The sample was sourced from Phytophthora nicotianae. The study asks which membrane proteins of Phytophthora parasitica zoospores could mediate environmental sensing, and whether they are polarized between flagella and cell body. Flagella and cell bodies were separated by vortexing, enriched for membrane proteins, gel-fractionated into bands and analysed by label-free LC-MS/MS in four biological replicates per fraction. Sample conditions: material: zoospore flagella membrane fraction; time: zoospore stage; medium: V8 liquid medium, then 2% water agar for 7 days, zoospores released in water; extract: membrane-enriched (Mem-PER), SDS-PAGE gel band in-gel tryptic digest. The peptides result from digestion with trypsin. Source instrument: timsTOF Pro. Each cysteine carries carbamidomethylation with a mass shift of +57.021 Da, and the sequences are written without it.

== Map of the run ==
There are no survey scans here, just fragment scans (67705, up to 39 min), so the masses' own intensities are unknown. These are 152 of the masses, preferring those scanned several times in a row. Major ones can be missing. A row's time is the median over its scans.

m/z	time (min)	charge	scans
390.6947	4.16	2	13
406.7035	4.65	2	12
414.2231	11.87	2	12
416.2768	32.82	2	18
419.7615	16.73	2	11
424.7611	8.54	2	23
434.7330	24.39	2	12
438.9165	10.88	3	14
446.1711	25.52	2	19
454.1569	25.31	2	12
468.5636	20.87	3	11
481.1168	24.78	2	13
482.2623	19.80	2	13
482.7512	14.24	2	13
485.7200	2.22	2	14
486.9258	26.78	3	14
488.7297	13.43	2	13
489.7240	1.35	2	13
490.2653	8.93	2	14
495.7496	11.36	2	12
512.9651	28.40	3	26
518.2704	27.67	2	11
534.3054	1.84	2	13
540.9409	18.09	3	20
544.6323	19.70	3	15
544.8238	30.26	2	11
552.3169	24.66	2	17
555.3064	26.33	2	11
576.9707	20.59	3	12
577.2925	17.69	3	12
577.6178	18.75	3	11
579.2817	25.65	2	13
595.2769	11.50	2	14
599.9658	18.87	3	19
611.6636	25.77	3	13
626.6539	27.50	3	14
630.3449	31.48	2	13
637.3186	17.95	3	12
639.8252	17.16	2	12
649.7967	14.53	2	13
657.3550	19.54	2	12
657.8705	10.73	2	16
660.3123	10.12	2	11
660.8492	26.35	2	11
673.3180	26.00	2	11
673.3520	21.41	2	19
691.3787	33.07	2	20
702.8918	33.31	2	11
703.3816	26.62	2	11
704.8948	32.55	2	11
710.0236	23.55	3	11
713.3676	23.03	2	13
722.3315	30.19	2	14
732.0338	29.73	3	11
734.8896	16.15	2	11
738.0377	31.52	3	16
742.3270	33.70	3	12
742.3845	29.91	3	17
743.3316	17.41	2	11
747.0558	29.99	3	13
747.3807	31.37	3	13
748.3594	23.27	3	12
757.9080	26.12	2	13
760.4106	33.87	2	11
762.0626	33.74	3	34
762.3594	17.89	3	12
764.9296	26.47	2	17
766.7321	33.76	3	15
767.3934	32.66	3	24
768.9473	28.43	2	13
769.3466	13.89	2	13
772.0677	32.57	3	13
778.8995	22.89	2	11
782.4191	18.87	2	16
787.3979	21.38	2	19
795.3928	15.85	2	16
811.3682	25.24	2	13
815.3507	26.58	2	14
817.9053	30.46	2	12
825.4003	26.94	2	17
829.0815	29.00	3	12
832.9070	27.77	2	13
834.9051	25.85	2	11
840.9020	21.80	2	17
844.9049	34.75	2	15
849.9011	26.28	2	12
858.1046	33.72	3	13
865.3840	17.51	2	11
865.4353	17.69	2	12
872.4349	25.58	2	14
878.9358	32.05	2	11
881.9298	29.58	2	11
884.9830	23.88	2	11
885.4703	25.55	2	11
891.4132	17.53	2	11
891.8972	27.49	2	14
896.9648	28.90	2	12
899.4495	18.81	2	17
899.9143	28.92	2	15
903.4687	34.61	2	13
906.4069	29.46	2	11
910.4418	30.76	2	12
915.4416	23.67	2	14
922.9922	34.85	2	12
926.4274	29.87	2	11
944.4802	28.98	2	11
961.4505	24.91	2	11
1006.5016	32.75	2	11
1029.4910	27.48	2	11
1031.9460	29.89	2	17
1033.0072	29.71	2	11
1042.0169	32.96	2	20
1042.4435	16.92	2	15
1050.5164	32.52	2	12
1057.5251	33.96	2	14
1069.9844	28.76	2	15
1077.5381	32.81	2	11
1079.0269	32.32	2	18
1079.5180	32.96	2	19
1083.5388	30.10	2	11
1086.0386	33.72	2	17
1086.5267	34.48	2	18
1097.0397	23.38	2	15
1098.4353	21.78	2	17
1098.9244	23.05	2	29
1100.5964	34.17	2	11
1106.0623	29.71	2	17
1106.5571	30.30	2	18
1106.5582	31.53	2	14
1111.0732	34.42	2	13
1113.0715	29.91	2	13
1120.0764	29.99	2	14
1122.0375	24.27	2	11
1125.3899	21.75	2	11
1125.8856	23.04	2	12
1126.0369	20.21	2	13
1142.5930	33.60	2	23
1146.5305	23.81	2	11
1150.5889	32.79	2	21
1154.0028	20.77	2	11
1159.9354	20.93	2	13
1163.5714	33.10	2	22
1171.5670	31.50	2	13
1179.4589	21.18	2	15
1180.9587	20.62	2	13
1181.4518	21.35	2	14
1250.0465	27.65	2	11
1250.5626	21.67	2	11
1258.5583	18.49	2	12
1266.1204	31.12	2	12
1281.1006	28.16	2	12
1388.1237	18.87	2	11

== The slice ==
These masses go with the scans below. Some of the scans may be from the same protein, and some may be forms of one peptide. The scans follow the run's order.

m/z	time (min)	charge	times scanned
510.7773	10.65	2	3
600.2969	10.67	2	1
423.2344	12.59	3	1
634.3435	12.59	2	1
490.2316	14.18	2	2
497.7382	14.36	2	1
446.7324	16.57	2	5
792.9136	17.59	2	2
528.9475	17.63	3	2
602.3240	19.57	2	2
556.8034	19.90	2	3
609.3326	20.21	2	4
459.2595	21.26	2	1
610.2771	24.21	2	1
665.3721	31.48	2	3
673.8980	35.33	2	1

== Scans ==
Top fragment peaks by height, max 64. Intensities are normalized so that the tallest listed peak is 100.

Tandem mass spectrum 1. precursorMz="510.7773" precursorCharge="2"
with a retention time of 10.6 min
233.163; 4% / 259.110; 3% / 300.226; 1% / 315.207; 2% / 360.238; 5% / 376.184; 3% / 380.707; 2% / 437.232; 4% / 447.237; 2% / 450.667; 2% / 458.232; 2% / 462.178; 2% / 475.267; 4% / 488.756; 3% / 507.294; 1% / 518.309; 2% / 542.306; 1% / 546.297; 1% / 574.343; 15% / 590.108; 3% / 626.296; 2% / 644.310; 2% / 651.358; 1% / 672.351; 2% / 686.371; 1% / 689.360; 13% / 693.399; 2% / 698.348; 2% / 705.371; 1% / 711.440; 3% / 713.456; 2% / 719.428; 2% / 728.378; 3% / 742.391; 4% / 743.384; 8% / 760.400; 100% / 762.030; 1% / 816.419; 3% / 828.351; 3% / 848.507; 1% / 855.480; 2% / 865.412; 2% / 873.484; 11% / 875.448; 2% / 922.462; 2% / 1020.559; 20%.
Peptide call: FIADVN[+0.9840]GRK - 0.98
Peak assignments: 360.24: y3; 380.71: y7^2+; 475.27: y4; 546.30: b5; 689.36: y6; 742.39: y7-H2O; 760.40: y7; 855.48: y8-H2O; 873.48: y8; 1020.56: prec

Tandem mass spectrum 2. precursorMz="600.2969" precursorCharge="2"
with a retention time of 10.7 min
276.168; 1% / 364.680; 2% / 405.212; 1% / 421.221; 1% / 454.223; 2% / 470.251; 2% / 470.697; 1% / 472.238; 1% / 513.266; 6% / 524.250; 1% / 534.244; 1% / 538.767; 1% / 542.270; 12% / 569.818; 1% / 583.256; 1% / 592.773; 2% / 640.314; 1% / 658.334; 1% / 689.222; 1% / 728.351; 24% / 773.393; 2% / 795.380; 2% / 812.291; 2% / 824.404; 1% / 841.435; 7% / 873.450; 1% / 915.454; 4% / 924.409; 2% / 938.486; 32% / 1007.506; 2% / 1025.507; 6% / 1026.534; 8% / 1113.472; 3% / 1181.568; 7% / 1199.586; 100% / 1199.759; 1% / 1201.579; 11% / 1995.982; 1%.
Peptide call: SSSPLWHETR - 0.99
Peak assignments: 276.17: y2; 364.68: y5^2+; 405.21: y3; 421.22: y6^2+; 472.24: b5; 513.27: y8^2+; 542.27: y4; 640.31: b6-H2O; 728.35: y5; 795.38: b7; 824.40: y6-NH3; 841.44: y6; 938.49: y7; 1007.51: y8-H2O; 1025.51: y8; 1199.59: prec

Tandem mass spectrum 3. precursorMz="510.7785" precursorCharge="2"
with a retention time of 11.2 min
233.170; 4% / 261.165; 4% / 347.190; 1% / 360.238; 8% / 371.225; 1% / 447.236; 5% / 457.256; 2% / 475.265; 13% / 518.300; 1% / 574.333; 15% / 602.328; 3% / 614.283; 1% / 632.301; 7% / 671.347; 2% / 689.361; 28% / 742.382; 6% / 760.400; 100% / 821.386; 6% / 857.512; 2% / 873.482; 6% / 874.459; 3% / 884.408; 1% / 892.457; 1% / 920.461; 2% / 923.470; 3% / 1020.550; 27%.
Same precursor as scan 1. The peaks in common include that scan's y3, y4, y6, y7 and y8.
Peptide call: FIADVN[+0.9840]GRK - 0.99
Peak assignments: 261.17: b2; 360.24: y3; 457.26: y4-H2O; 475.27: y4; 574.33: y5; 671.35: y6-H2O; 689.36: y6; 742.38: y7-H2O; 760.40: y7; 873.48: y8; 1020.55: prec

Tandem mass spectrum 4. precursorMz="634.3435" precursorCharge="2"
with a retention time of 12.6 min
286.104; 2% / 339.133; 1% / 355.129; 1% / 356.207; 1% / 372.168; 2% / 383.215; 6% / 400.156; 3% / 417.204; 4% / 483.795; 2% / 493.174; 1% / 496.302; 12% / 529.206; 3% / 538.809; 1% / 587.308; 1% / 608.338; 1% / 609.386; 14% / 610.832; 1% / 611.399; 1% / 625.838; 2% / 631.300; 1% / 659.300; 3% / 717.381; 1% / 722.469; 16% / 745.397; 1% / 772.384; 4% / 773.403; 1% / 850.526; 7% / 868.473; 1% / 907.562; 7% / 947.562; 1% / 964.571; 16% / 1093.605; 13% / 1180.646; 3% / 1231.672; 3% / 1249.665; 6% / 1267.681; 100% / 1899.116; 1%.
Peptide call: SSEGGQLILHAR - 0.99
Peak assignments: 286.10: b3-H2O; 383.22: y3; 496.30: y4; 609.39: y5; 625.84: prec-NH3^2+; 659.30: b7; 722.47: y6; 772.38: b8; 850.53: y7; 964.57: y9; 1093.61: y10; 1180.65: y11; 1267.68: prec

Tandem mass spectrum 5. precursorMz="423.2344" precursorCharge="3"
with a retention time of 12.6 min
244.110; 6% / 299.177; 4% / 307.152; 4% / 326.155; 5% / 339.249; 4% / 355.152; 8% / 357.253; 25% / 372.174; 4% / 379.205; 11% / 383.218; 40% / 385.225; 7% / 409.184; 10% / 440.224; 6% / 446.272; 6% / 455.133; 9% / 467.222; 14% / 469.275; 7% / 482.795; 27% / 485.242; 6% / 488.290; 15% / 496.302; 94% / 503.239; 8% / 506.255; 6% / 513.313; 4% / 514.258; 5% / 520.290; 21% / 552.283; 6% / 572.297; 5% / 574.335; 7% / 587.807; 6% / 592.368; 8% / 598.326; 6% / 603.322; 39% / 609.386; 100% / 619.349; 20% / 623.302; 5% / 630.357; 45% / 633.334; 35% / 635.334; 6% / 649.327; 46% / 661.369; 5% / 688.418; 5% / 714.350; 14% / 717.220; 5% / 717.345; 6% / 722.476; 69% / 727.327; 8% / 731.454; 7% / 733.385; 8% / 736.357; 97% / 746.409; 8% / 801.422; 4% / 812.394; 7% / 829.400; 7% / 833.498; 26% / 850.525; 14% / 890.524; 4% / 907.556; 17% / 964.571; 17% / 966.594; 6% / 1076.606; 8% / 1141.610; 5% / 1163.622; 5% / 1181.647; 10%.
The same neutral mass as scan 4, at another charge and at about the same time. Recurring here: scan 4's y3, y4, y5, y6, y7 and y9.
Peptide call: SSEGGQLILHAR - 0.99
Peak assignments: 383.22: y3; 482.80: y9^2+; 496.30: y4; 592.37: y5-NH3; 609.39: y5; 722.48: y6; 833.50: y7-NH3; 850.53: y7; 890.52: y8-NH3; 907.56: y8; 964.57: y9; 1076.61: y10-NH3; 1163.62: y11-NH3

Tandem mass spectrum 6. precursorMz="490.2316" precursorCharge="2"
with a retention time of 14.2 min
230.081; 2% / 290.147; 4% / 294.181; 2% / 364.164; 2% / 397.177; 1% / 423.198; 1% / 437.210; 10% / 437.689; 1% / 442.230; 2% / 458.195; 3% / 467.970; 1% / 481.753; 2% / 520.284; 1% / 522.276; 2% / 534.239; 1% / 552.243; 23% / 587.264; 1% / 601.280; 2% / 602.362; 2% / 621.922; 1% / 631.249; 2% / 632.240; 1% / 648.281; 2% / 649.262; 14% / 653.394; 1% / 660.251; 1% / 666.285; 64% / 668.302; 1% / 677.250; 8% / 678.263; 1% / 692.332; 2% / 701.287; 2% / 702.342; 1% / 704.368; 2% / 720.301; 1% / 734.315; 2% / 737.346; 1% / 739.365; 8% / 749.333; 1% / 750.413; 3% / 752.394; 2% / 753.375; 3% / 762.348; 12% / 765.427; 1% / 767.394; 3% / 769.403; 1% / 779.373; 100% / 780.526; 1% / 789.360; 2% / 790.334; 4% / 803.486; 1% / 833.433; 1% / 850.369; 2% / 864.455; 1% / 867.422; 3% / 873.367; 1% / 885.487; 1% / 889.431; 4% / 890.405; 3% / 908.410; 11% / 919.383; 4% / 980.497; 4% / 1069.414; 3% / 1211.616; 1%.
Peptide call: AELNDFDR - 0.99
Peak assignments: 290.15: y2; 437.21: y3; 534.24: y4-H2O; 552.24: y4; 648.28: y5-H2O; 649.26: y5-NH3; 666.29: y5; 762.35: y6-NH3; 779.37: y6; 890.41: y7-H2O; 908.41: y7

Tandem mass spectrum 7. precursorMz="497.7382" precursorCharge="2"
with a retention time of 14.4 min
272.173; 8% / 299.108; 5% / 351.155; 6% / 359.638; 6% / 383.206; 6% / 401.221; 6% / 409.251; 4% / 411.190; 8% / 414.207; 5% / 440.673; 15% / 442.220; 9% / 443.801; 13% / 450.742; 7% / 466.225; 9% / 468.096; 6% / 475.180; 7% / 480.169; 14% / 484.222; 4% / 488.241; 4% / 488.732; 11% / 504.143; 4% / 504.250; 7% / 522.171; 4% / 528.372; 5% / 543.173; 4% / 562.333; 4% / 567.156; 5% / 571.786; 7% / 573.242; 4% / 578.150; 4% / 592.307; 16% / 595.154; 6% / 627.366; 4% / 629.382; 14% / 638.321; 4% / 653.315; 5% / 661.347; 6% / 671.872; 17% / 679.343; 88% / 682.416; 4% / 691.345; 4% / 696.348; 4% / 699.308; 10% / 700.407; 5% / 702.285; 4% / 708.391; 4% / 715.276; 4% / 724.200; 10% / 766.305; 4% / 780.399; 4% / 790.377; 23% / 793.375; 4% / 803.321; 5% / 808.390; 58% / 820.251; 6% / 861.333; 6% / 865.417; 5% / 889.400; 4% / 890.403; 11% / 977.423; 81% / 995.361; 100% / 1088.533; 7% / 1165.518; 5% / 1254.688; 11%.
Peptide call: WESSTWAK - 0.90
Peak assignments: 488.24: y4-NH3; 488.73: prec-H2O^2+; 592.31: y5; 679.34: y6; 790.38: y7-H2O; 808.39: y7

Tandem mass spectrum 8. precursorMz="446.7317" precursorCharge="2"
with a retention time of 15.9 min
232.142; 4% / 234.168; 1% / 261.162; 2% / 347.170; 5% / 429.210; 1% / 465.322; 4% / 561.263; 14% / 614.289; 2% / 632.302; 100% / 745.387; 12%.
Against scan 1, the neutral mass is about 128.09 Da lighter. Shifted by that mass: scan 1's y3 to 232.14 (y2 here), y4 to 347.17 (y3 here), y6 to 561.26 (y5 here), y7 to 632.30 (y6 here), y8 to 745.39 (y7 here).
Peptide call: FIADVN[+0.9840]GR - 0.99
Peak assignments: 232.14: y2; 261.16: b2; 347.17: y3; 429.21: b4-H2O; 561.26: y5; 614.29: y6-H2O; 632.30: y6; 745.39: y7

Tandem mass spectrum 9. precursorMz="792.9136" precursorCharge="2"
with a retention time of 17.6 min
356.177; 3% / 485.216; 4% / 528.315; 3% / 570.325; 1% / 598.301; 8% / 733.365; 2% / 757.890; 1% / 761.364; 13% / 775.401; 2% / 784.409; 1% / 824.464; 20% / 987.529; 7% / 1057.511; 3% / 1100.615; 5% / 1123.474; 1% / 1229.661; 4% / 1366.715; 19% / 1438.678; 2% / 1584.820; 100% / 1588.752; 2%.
Peptide call: AFHELYPAQPANVK - 0.90
Peak assignments: 356.18: b3; 485.22: b4; 528.32: y5; 598.30: b5; 733.37: a6; 761.36: b6; 784.41: prec-NH3^2+; 824.46: y8; 987.53: y9; 1057.51: b9; 1100.62: y10; 1229.66: y11; 1366.72: y12; 1584.82: prec

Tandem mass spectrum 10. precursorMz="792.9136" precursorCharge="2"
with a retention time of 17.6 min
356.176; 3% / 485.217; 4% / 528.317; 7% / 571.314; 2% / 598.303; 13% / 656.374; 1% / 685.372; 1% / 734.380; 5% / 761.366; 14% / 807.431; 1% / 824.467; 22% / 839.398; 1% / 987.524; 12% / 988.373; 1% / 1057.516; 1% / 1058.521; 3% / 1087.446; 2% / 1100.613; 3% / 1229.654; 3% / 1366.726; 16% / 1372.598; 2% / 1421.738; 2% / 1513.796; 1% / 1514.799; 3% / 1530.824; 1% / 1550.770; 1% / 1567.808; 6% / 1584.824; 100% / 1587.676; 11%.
Same precursor as scan 9 and at about the same time. The peaks in common include scan 9's b6, b9, y5, y8, y9, y10, y11 and y12.
Peptide call: AFHELYPAQPANVK - 0.99
Peak assignments: 356.18: b3; 485.22: b4; 528.32: y5; 598.30: b5; 656.37: y6; 761.37: b6; 807.43: y8-NH3; 824.47: y8; 987.52: y9; 1057.52: b9; 1100.61: y10; 1229.65: y11; 1366.73: y12; 1513.80: y13; 1584.82: prec

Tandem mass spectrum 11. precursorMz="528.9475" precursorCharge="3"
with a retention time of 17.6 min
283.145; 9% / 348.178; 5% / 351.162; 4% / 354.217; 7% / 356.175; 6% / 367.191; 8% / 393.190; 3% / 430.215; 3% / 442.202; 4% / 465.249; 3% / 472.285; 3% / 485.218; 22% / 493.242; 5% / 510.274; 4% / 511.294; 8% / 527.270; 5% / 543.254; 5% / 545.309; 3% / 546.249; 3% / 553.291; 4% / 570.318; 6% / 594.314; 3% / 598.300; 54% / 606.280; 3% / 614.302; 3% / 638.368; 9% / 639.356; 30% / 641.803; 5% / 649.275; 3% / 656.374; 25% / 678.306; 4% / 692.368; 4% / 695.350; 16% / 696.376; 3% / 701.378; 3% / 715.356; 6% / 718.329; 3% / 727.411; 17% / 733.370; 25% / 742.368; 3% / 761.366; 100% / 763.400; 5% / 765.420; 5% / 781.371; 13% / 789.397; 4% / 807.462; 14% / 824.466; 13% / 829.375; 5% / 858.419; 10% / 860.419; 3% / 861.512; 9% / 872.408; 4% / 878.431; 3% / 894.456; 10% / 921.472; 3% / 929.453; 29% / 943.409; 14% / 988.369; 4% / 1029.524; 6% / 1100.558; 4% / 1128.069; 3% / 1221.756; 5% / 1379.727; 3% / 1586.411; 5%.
The same neutral mass as scan 9, in a different charge state and at about the same time. Recurring here: scan 9's b3, b4, b5, b6 and y8.
Peptide call: AFHELYPAQPANVK - 0.90
Peak assignments: 356.18: b3; 465.25: internal PAQPA; 485.22: b4; 511.29: y5-NH3; 598.30: b5; 639.36: y6-NH3; 656.37: y6; 727.41: y7; 733.37: a6; 761.37: b6; 824.47: y8; 858.42: b7; 929.45: b8

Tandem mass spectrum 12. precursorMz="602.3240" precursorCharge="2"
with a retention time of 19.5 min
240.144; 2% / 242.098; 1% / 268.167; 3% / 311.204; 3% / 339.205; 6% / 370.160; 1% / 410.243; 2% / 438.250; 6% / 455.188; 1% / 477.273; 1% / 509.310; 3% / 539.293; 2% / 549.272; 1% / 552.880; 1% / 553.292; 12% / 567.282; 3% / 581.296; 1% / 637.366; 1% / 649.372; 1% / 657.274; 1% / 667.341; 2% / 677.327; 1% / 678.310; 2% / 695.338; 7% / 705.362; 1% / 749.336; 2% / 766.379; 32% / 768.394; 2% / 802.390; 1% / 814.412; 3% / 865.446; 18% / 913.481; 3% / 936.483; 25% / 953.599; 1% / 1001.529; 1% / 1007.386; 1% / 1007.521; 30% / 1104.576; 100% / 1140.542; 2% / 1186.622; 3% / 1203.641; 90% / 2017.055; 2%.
Peptide call: VPAAVAQEFSGK - 0.99
Peak assignments: 268.17: b3; 339.21: b4; 410.24: internal PAAVA; 509.31: b6; 549.27: y5-H2O; 567.28: y5; 637.37: b7; 677.33: y6-H2O; 678.31: y6-NH3; 695.34: y6; 766.38: y7; 865.45: y8; 913.48: b9; 936.48: y9; 1007.52: y10; 1104.58: y11; 1203.64: prec

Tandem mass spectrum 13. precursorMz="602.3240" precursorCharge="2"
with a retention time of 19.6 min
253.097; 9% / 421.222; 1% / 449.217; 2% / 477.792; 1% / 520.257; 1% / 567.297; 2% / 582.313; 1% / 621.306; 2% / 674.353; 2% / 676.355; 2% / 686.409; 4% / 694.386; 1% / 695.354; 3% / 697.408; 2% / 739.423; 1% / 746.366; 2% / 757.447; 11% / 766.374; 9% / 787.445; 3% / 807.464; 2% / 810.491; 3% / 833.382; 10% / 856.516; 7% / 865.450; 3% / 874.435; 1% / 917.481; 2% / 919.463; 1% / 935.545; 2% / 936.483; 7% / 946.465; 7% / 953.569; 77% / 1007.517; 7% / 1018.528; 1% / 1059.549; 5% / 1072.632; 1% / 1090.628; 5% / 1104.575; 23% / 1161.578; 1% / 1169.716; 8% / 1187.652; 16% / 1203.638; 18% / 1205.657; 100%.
The same precursor as scan 12 and at about the same time. The peaks in common include scan 12's y7, y8, y9, y10 and y11.
Peptide call: VPAAVAQEFSGK - 0.90
Peak assignments: 766.37: y7; 865.45: y8; 919.46: y9-NH3; 936.48: y9; 1007.52: y10; 1104.58: y11; 1203.64: prec

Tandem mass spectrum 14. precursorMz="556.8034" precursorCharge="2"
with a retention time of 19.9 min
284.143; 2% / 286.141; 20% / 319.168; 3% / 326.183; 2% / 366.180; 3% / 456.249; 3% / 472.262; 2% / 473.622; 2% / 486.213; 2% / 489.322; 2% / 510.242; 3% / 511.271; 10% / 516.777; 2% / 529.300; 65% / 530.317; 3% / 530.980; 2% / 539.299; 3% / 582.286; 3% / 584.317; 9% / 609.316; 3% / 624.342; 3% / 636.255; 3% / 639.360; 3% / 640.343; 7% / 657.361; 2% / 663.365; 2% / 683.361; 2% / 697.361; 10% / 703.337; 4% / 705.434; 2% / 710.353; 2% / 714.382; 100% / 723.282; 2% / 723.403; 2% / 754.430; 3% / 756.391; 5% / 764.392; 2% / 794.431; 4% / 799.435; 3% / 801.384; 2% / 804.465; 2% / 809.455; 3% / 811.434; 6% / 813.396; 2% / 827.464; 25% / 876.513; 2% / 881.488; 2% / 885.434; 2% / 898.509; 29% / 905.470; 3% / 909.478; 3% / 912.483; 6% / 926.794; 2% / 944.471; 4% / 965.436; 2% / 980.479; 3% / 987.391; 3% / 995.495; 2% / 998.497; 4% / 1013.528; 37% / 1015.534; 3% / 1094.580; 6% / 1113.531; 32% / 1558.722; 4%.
Peptide call: VDALKEQPGR - 0.35
Peak assignments: 286.14: b3; 697.36: y6-NH3; 714.38: y6; 809.46: y7-H2O; 827.46: y7; 881.49: b8; 898.51: y8; 1013.53: y9

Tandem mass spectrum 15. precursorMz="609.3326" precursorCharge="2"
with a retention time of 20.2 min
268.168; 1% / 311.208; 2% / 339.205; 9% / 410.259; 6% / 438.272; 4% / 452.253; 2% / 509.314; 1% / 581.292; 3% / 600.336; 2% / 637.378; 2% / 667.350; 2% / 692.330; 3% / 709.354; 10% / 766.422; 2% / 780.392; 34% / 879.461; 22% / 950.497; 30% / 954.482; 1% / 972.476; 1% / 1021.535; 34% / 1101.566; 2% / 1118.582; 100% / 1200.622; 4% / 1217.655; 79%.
Peptide call: no confident match

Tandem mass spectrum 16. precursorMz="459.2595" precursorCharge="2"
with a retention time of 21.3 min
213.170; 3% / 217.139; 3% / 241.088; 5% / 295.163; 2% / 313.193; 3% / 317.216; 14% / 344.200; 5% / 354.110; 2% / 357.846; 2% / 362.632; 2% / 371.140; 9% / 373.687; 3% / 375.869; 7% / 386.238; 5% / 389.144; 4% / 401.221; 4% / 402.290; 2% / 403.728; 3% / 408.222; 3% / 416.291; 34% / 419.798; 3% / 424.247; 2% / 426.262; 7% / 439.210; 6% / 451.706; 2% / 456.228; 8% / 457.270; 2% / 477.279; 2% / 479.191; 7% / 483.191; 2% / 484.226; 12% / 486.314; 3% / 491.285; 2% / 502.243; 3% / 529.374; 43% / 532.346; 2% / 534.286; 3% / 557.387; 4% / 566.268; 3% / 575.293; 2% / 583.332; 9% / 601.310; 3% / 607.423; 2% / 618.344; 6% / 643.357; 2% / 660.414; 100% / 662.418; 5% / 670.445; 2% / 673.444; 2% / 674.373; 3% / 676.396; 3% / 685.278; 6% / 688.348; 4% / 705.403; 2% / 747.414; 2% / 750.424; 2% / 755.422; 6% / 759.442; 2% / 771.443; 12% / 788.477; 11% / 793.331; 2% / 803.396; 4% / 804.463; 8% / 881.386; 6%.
Peptide call: EQMLVLGK - 0.98
Peak assignments: 241.09: b2-NH3; 317.22: y3; 344.20: internal MLV; 371.14: b3-H2O; 389.14: b3; 416.29: y4; 484.23: b4-H2O; 502.24: b4; 529.37: y5; 601.31: b5; 660.41: y6; 771.44: y7-NH3; 788.48: y7

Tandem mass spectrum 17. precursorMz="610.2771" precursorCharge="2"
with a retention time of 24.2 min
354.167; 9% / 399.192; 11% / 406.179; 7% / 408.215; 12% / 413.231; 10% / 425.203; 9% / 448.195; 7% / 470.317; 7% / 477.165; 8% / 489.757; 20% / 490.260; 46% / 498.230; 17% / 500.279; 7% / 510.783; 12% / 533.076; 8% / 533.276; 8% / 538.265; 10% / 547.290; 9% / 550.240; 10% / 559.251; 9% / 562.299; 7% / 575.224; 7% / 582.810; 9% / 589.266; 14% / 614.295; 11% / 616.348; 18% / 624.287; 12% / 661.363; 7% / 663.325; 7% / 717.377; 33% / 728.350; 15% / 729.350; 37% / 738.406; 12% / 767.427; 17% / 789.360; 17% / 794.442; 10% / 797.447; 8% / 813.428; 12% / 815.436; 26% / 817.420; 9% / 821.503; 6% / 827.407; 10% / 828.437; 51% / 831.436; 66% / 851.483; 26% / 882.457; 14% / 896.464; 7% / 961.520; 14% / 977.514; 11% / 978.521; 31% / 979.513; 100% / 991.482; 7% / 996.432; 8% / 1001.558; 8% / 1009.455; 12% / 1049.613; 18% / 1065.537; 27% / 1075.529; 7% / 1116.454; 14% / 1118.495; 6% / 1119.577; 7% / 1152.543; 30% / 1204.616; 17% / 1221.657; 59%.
Peptide call: DNYVNFYER - 0.50
Peak assignments: 614.30: y4; 728.35: y5; 827.41: y6

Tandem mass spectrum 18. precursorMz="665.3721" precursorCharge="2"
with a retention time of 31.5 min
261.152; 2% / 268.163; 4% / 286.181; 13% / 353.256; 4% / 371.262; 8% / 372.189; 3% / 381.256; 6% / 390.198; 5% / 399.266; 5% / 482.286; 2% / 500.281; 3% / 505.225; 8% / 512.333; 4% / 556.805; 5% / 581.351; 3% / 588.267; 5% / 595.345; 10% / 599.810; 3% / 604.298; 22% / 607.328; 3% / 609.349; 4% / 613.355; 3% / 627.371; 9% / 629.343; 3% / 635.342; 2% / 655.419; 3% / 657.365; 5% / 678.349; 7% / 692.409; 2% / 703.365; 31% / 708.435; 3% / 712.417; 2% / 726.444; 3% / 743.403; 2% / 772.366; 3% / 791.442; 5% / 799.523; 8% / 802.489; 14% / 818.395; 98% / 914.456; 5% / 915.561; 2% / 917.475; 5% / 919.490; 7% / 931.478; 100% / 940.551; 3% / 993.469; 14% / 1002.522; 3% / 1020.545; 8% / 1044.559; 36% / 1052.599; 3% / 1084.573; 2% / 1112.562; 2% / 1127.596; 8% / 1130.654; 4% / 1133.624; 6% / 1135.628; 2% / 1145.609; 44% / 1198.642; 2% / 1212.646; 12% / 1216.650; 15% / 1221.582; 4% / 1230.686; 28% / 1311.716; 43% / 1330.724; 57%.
Peptide call: IATIIDVVDENK - 0.99
Peak assignments: 261.15: y2; 268.16: b3-H2O; 286.18: b3; 372.19: y3-H2O; 381.26: b4-H2O; 390.20: y3; 399.27: b4; 505.23: y4; 599.81: y11-H2O^2+; 604.30: y5; 627.37: b6; 703.37: y6; 708.44: b7-H2O; 726.44: b7; 818.40: y7; 914.46: y8-NH3; 931.48: y8; 940.55: b9; 1044.56: y9; 1127.60: y10-H2O; 1145.61: y10; 1198.64: y11-H2O; 1216.65: y11

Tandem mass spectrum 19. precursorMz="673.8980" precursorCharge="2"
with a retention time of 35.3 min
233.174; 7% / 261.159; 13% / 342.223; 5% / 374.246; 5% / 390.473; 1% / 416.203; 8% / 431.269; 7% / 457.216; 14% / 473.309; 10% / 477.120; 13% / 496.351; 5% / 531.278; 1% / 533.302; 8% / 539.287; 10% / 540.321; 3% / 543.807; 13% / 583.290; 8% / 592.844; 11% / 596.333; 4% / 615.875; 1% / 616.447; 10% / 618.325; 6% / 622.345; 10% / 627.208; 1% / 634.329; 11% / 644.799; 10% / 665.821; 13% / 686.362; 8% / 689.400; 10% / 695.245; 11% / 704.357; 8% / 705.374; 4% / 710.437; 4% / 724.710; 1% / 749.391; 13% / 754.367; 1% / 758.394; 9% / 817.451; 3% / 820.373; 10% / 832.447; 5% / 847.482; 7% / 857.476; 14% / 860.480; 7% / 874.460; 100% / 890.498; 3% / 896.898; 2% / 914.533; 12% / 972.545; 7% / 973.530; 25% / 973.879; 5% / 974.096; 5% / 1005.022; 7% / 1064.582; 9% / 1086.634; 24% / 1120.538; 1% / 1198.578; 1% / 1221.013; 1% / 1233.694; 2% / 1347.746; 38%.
Peptide call: LFLVGLSGLQGDK - 0.70
Peak assignments: 261.16: b2; 374.25: b3; 473.31: b4; 543.81: y11^2+; 704.36: y7; 817.45: y8; 874.46: y9; 973.53: y10; 1086.63: y11; 1233.69: y12

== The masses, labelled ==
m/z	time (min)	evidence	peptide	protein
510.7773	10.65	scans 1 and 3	FIADVN[+0.9840]GRK	Uncharacterized protein (A0A0W8DLH8)
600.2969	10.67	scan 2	SSSPLWHETR	Uncharacterized protein (A0A0W8DLH8)
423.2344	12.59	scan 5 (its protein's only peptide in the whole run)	SSEGGQLILHAR	Jacalin-type lectin domain-containing protein (A0A0W8CZG3) (rests on one peptide)
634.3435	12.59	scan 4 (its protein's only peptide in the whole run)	SSEGGQLILHAR	Jacalin-type lectin domain-containing protein (A0A0W8CZG3) (rests on one peptide)
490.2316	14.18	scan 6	AELNDFDR	60S ribosomal protein L14-2 (W2FP08)
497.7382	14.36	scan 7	WESSTWAK	60S ribosomal protein L14-2 (W2FP08)
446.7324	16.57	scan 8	FIADVN[+0.9840]GR	Uncharacterized protein (A0A0W8DLH8)
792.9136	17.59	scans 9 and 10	AFHELYPAQPANVK	Uncharacterized protein (A0A0W8DLH8)
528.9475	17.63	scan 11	AFHELYPAQPANVK	Uncharacterized protein (A0A0W8DLH8)
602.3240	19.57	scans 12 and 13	VPAAVAQEFSGK	Uncharacterized protein (A0A0W8DLH8)
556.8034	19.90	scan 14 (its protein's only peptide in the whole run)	VDALKEQPGR (only a guess)	NAD(P)-binding domain-containing protein (W2NSJ1), if the peptide is right (rests on one peptide)
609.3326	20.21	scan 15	no label	-
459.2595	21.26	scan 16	EQMLVLGK	Uncharacterized protein (A0A0W8DLH8)
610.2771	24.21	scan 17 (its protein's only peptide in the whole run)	DNYVNFYER (uncertain)	Uncharacterized protein (W2P647), if the peptide is right (rests on one peptide)
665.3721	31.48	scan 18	IATIIDVVDENK	60S ribosomal protein L14-2 (W2FP08)
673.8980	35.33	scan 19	LFLVGLSGLQGDK (uncertain)	Uncharacterized protein (A0A0W8DLH8), if the peptide is right

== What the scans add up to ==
- Scans 1, 2, 3, 8, 9, 10, 11, 12, 13 and 16: 6 peptides of Uncharacterized protein (AM588_10006459, A0A0W8DLH8). These scans cover residues 20-37, 108-133 and 372-380 of its 382 residues. Scan 19 may belong here too.
- Scans 6, 7 and 18: 3 peptides of 60S ribosomal protein L14-2 (AM587_10013705, W2FP08). These scans cover residues 24-35, 88-95 and 104-111 of its 136 residues.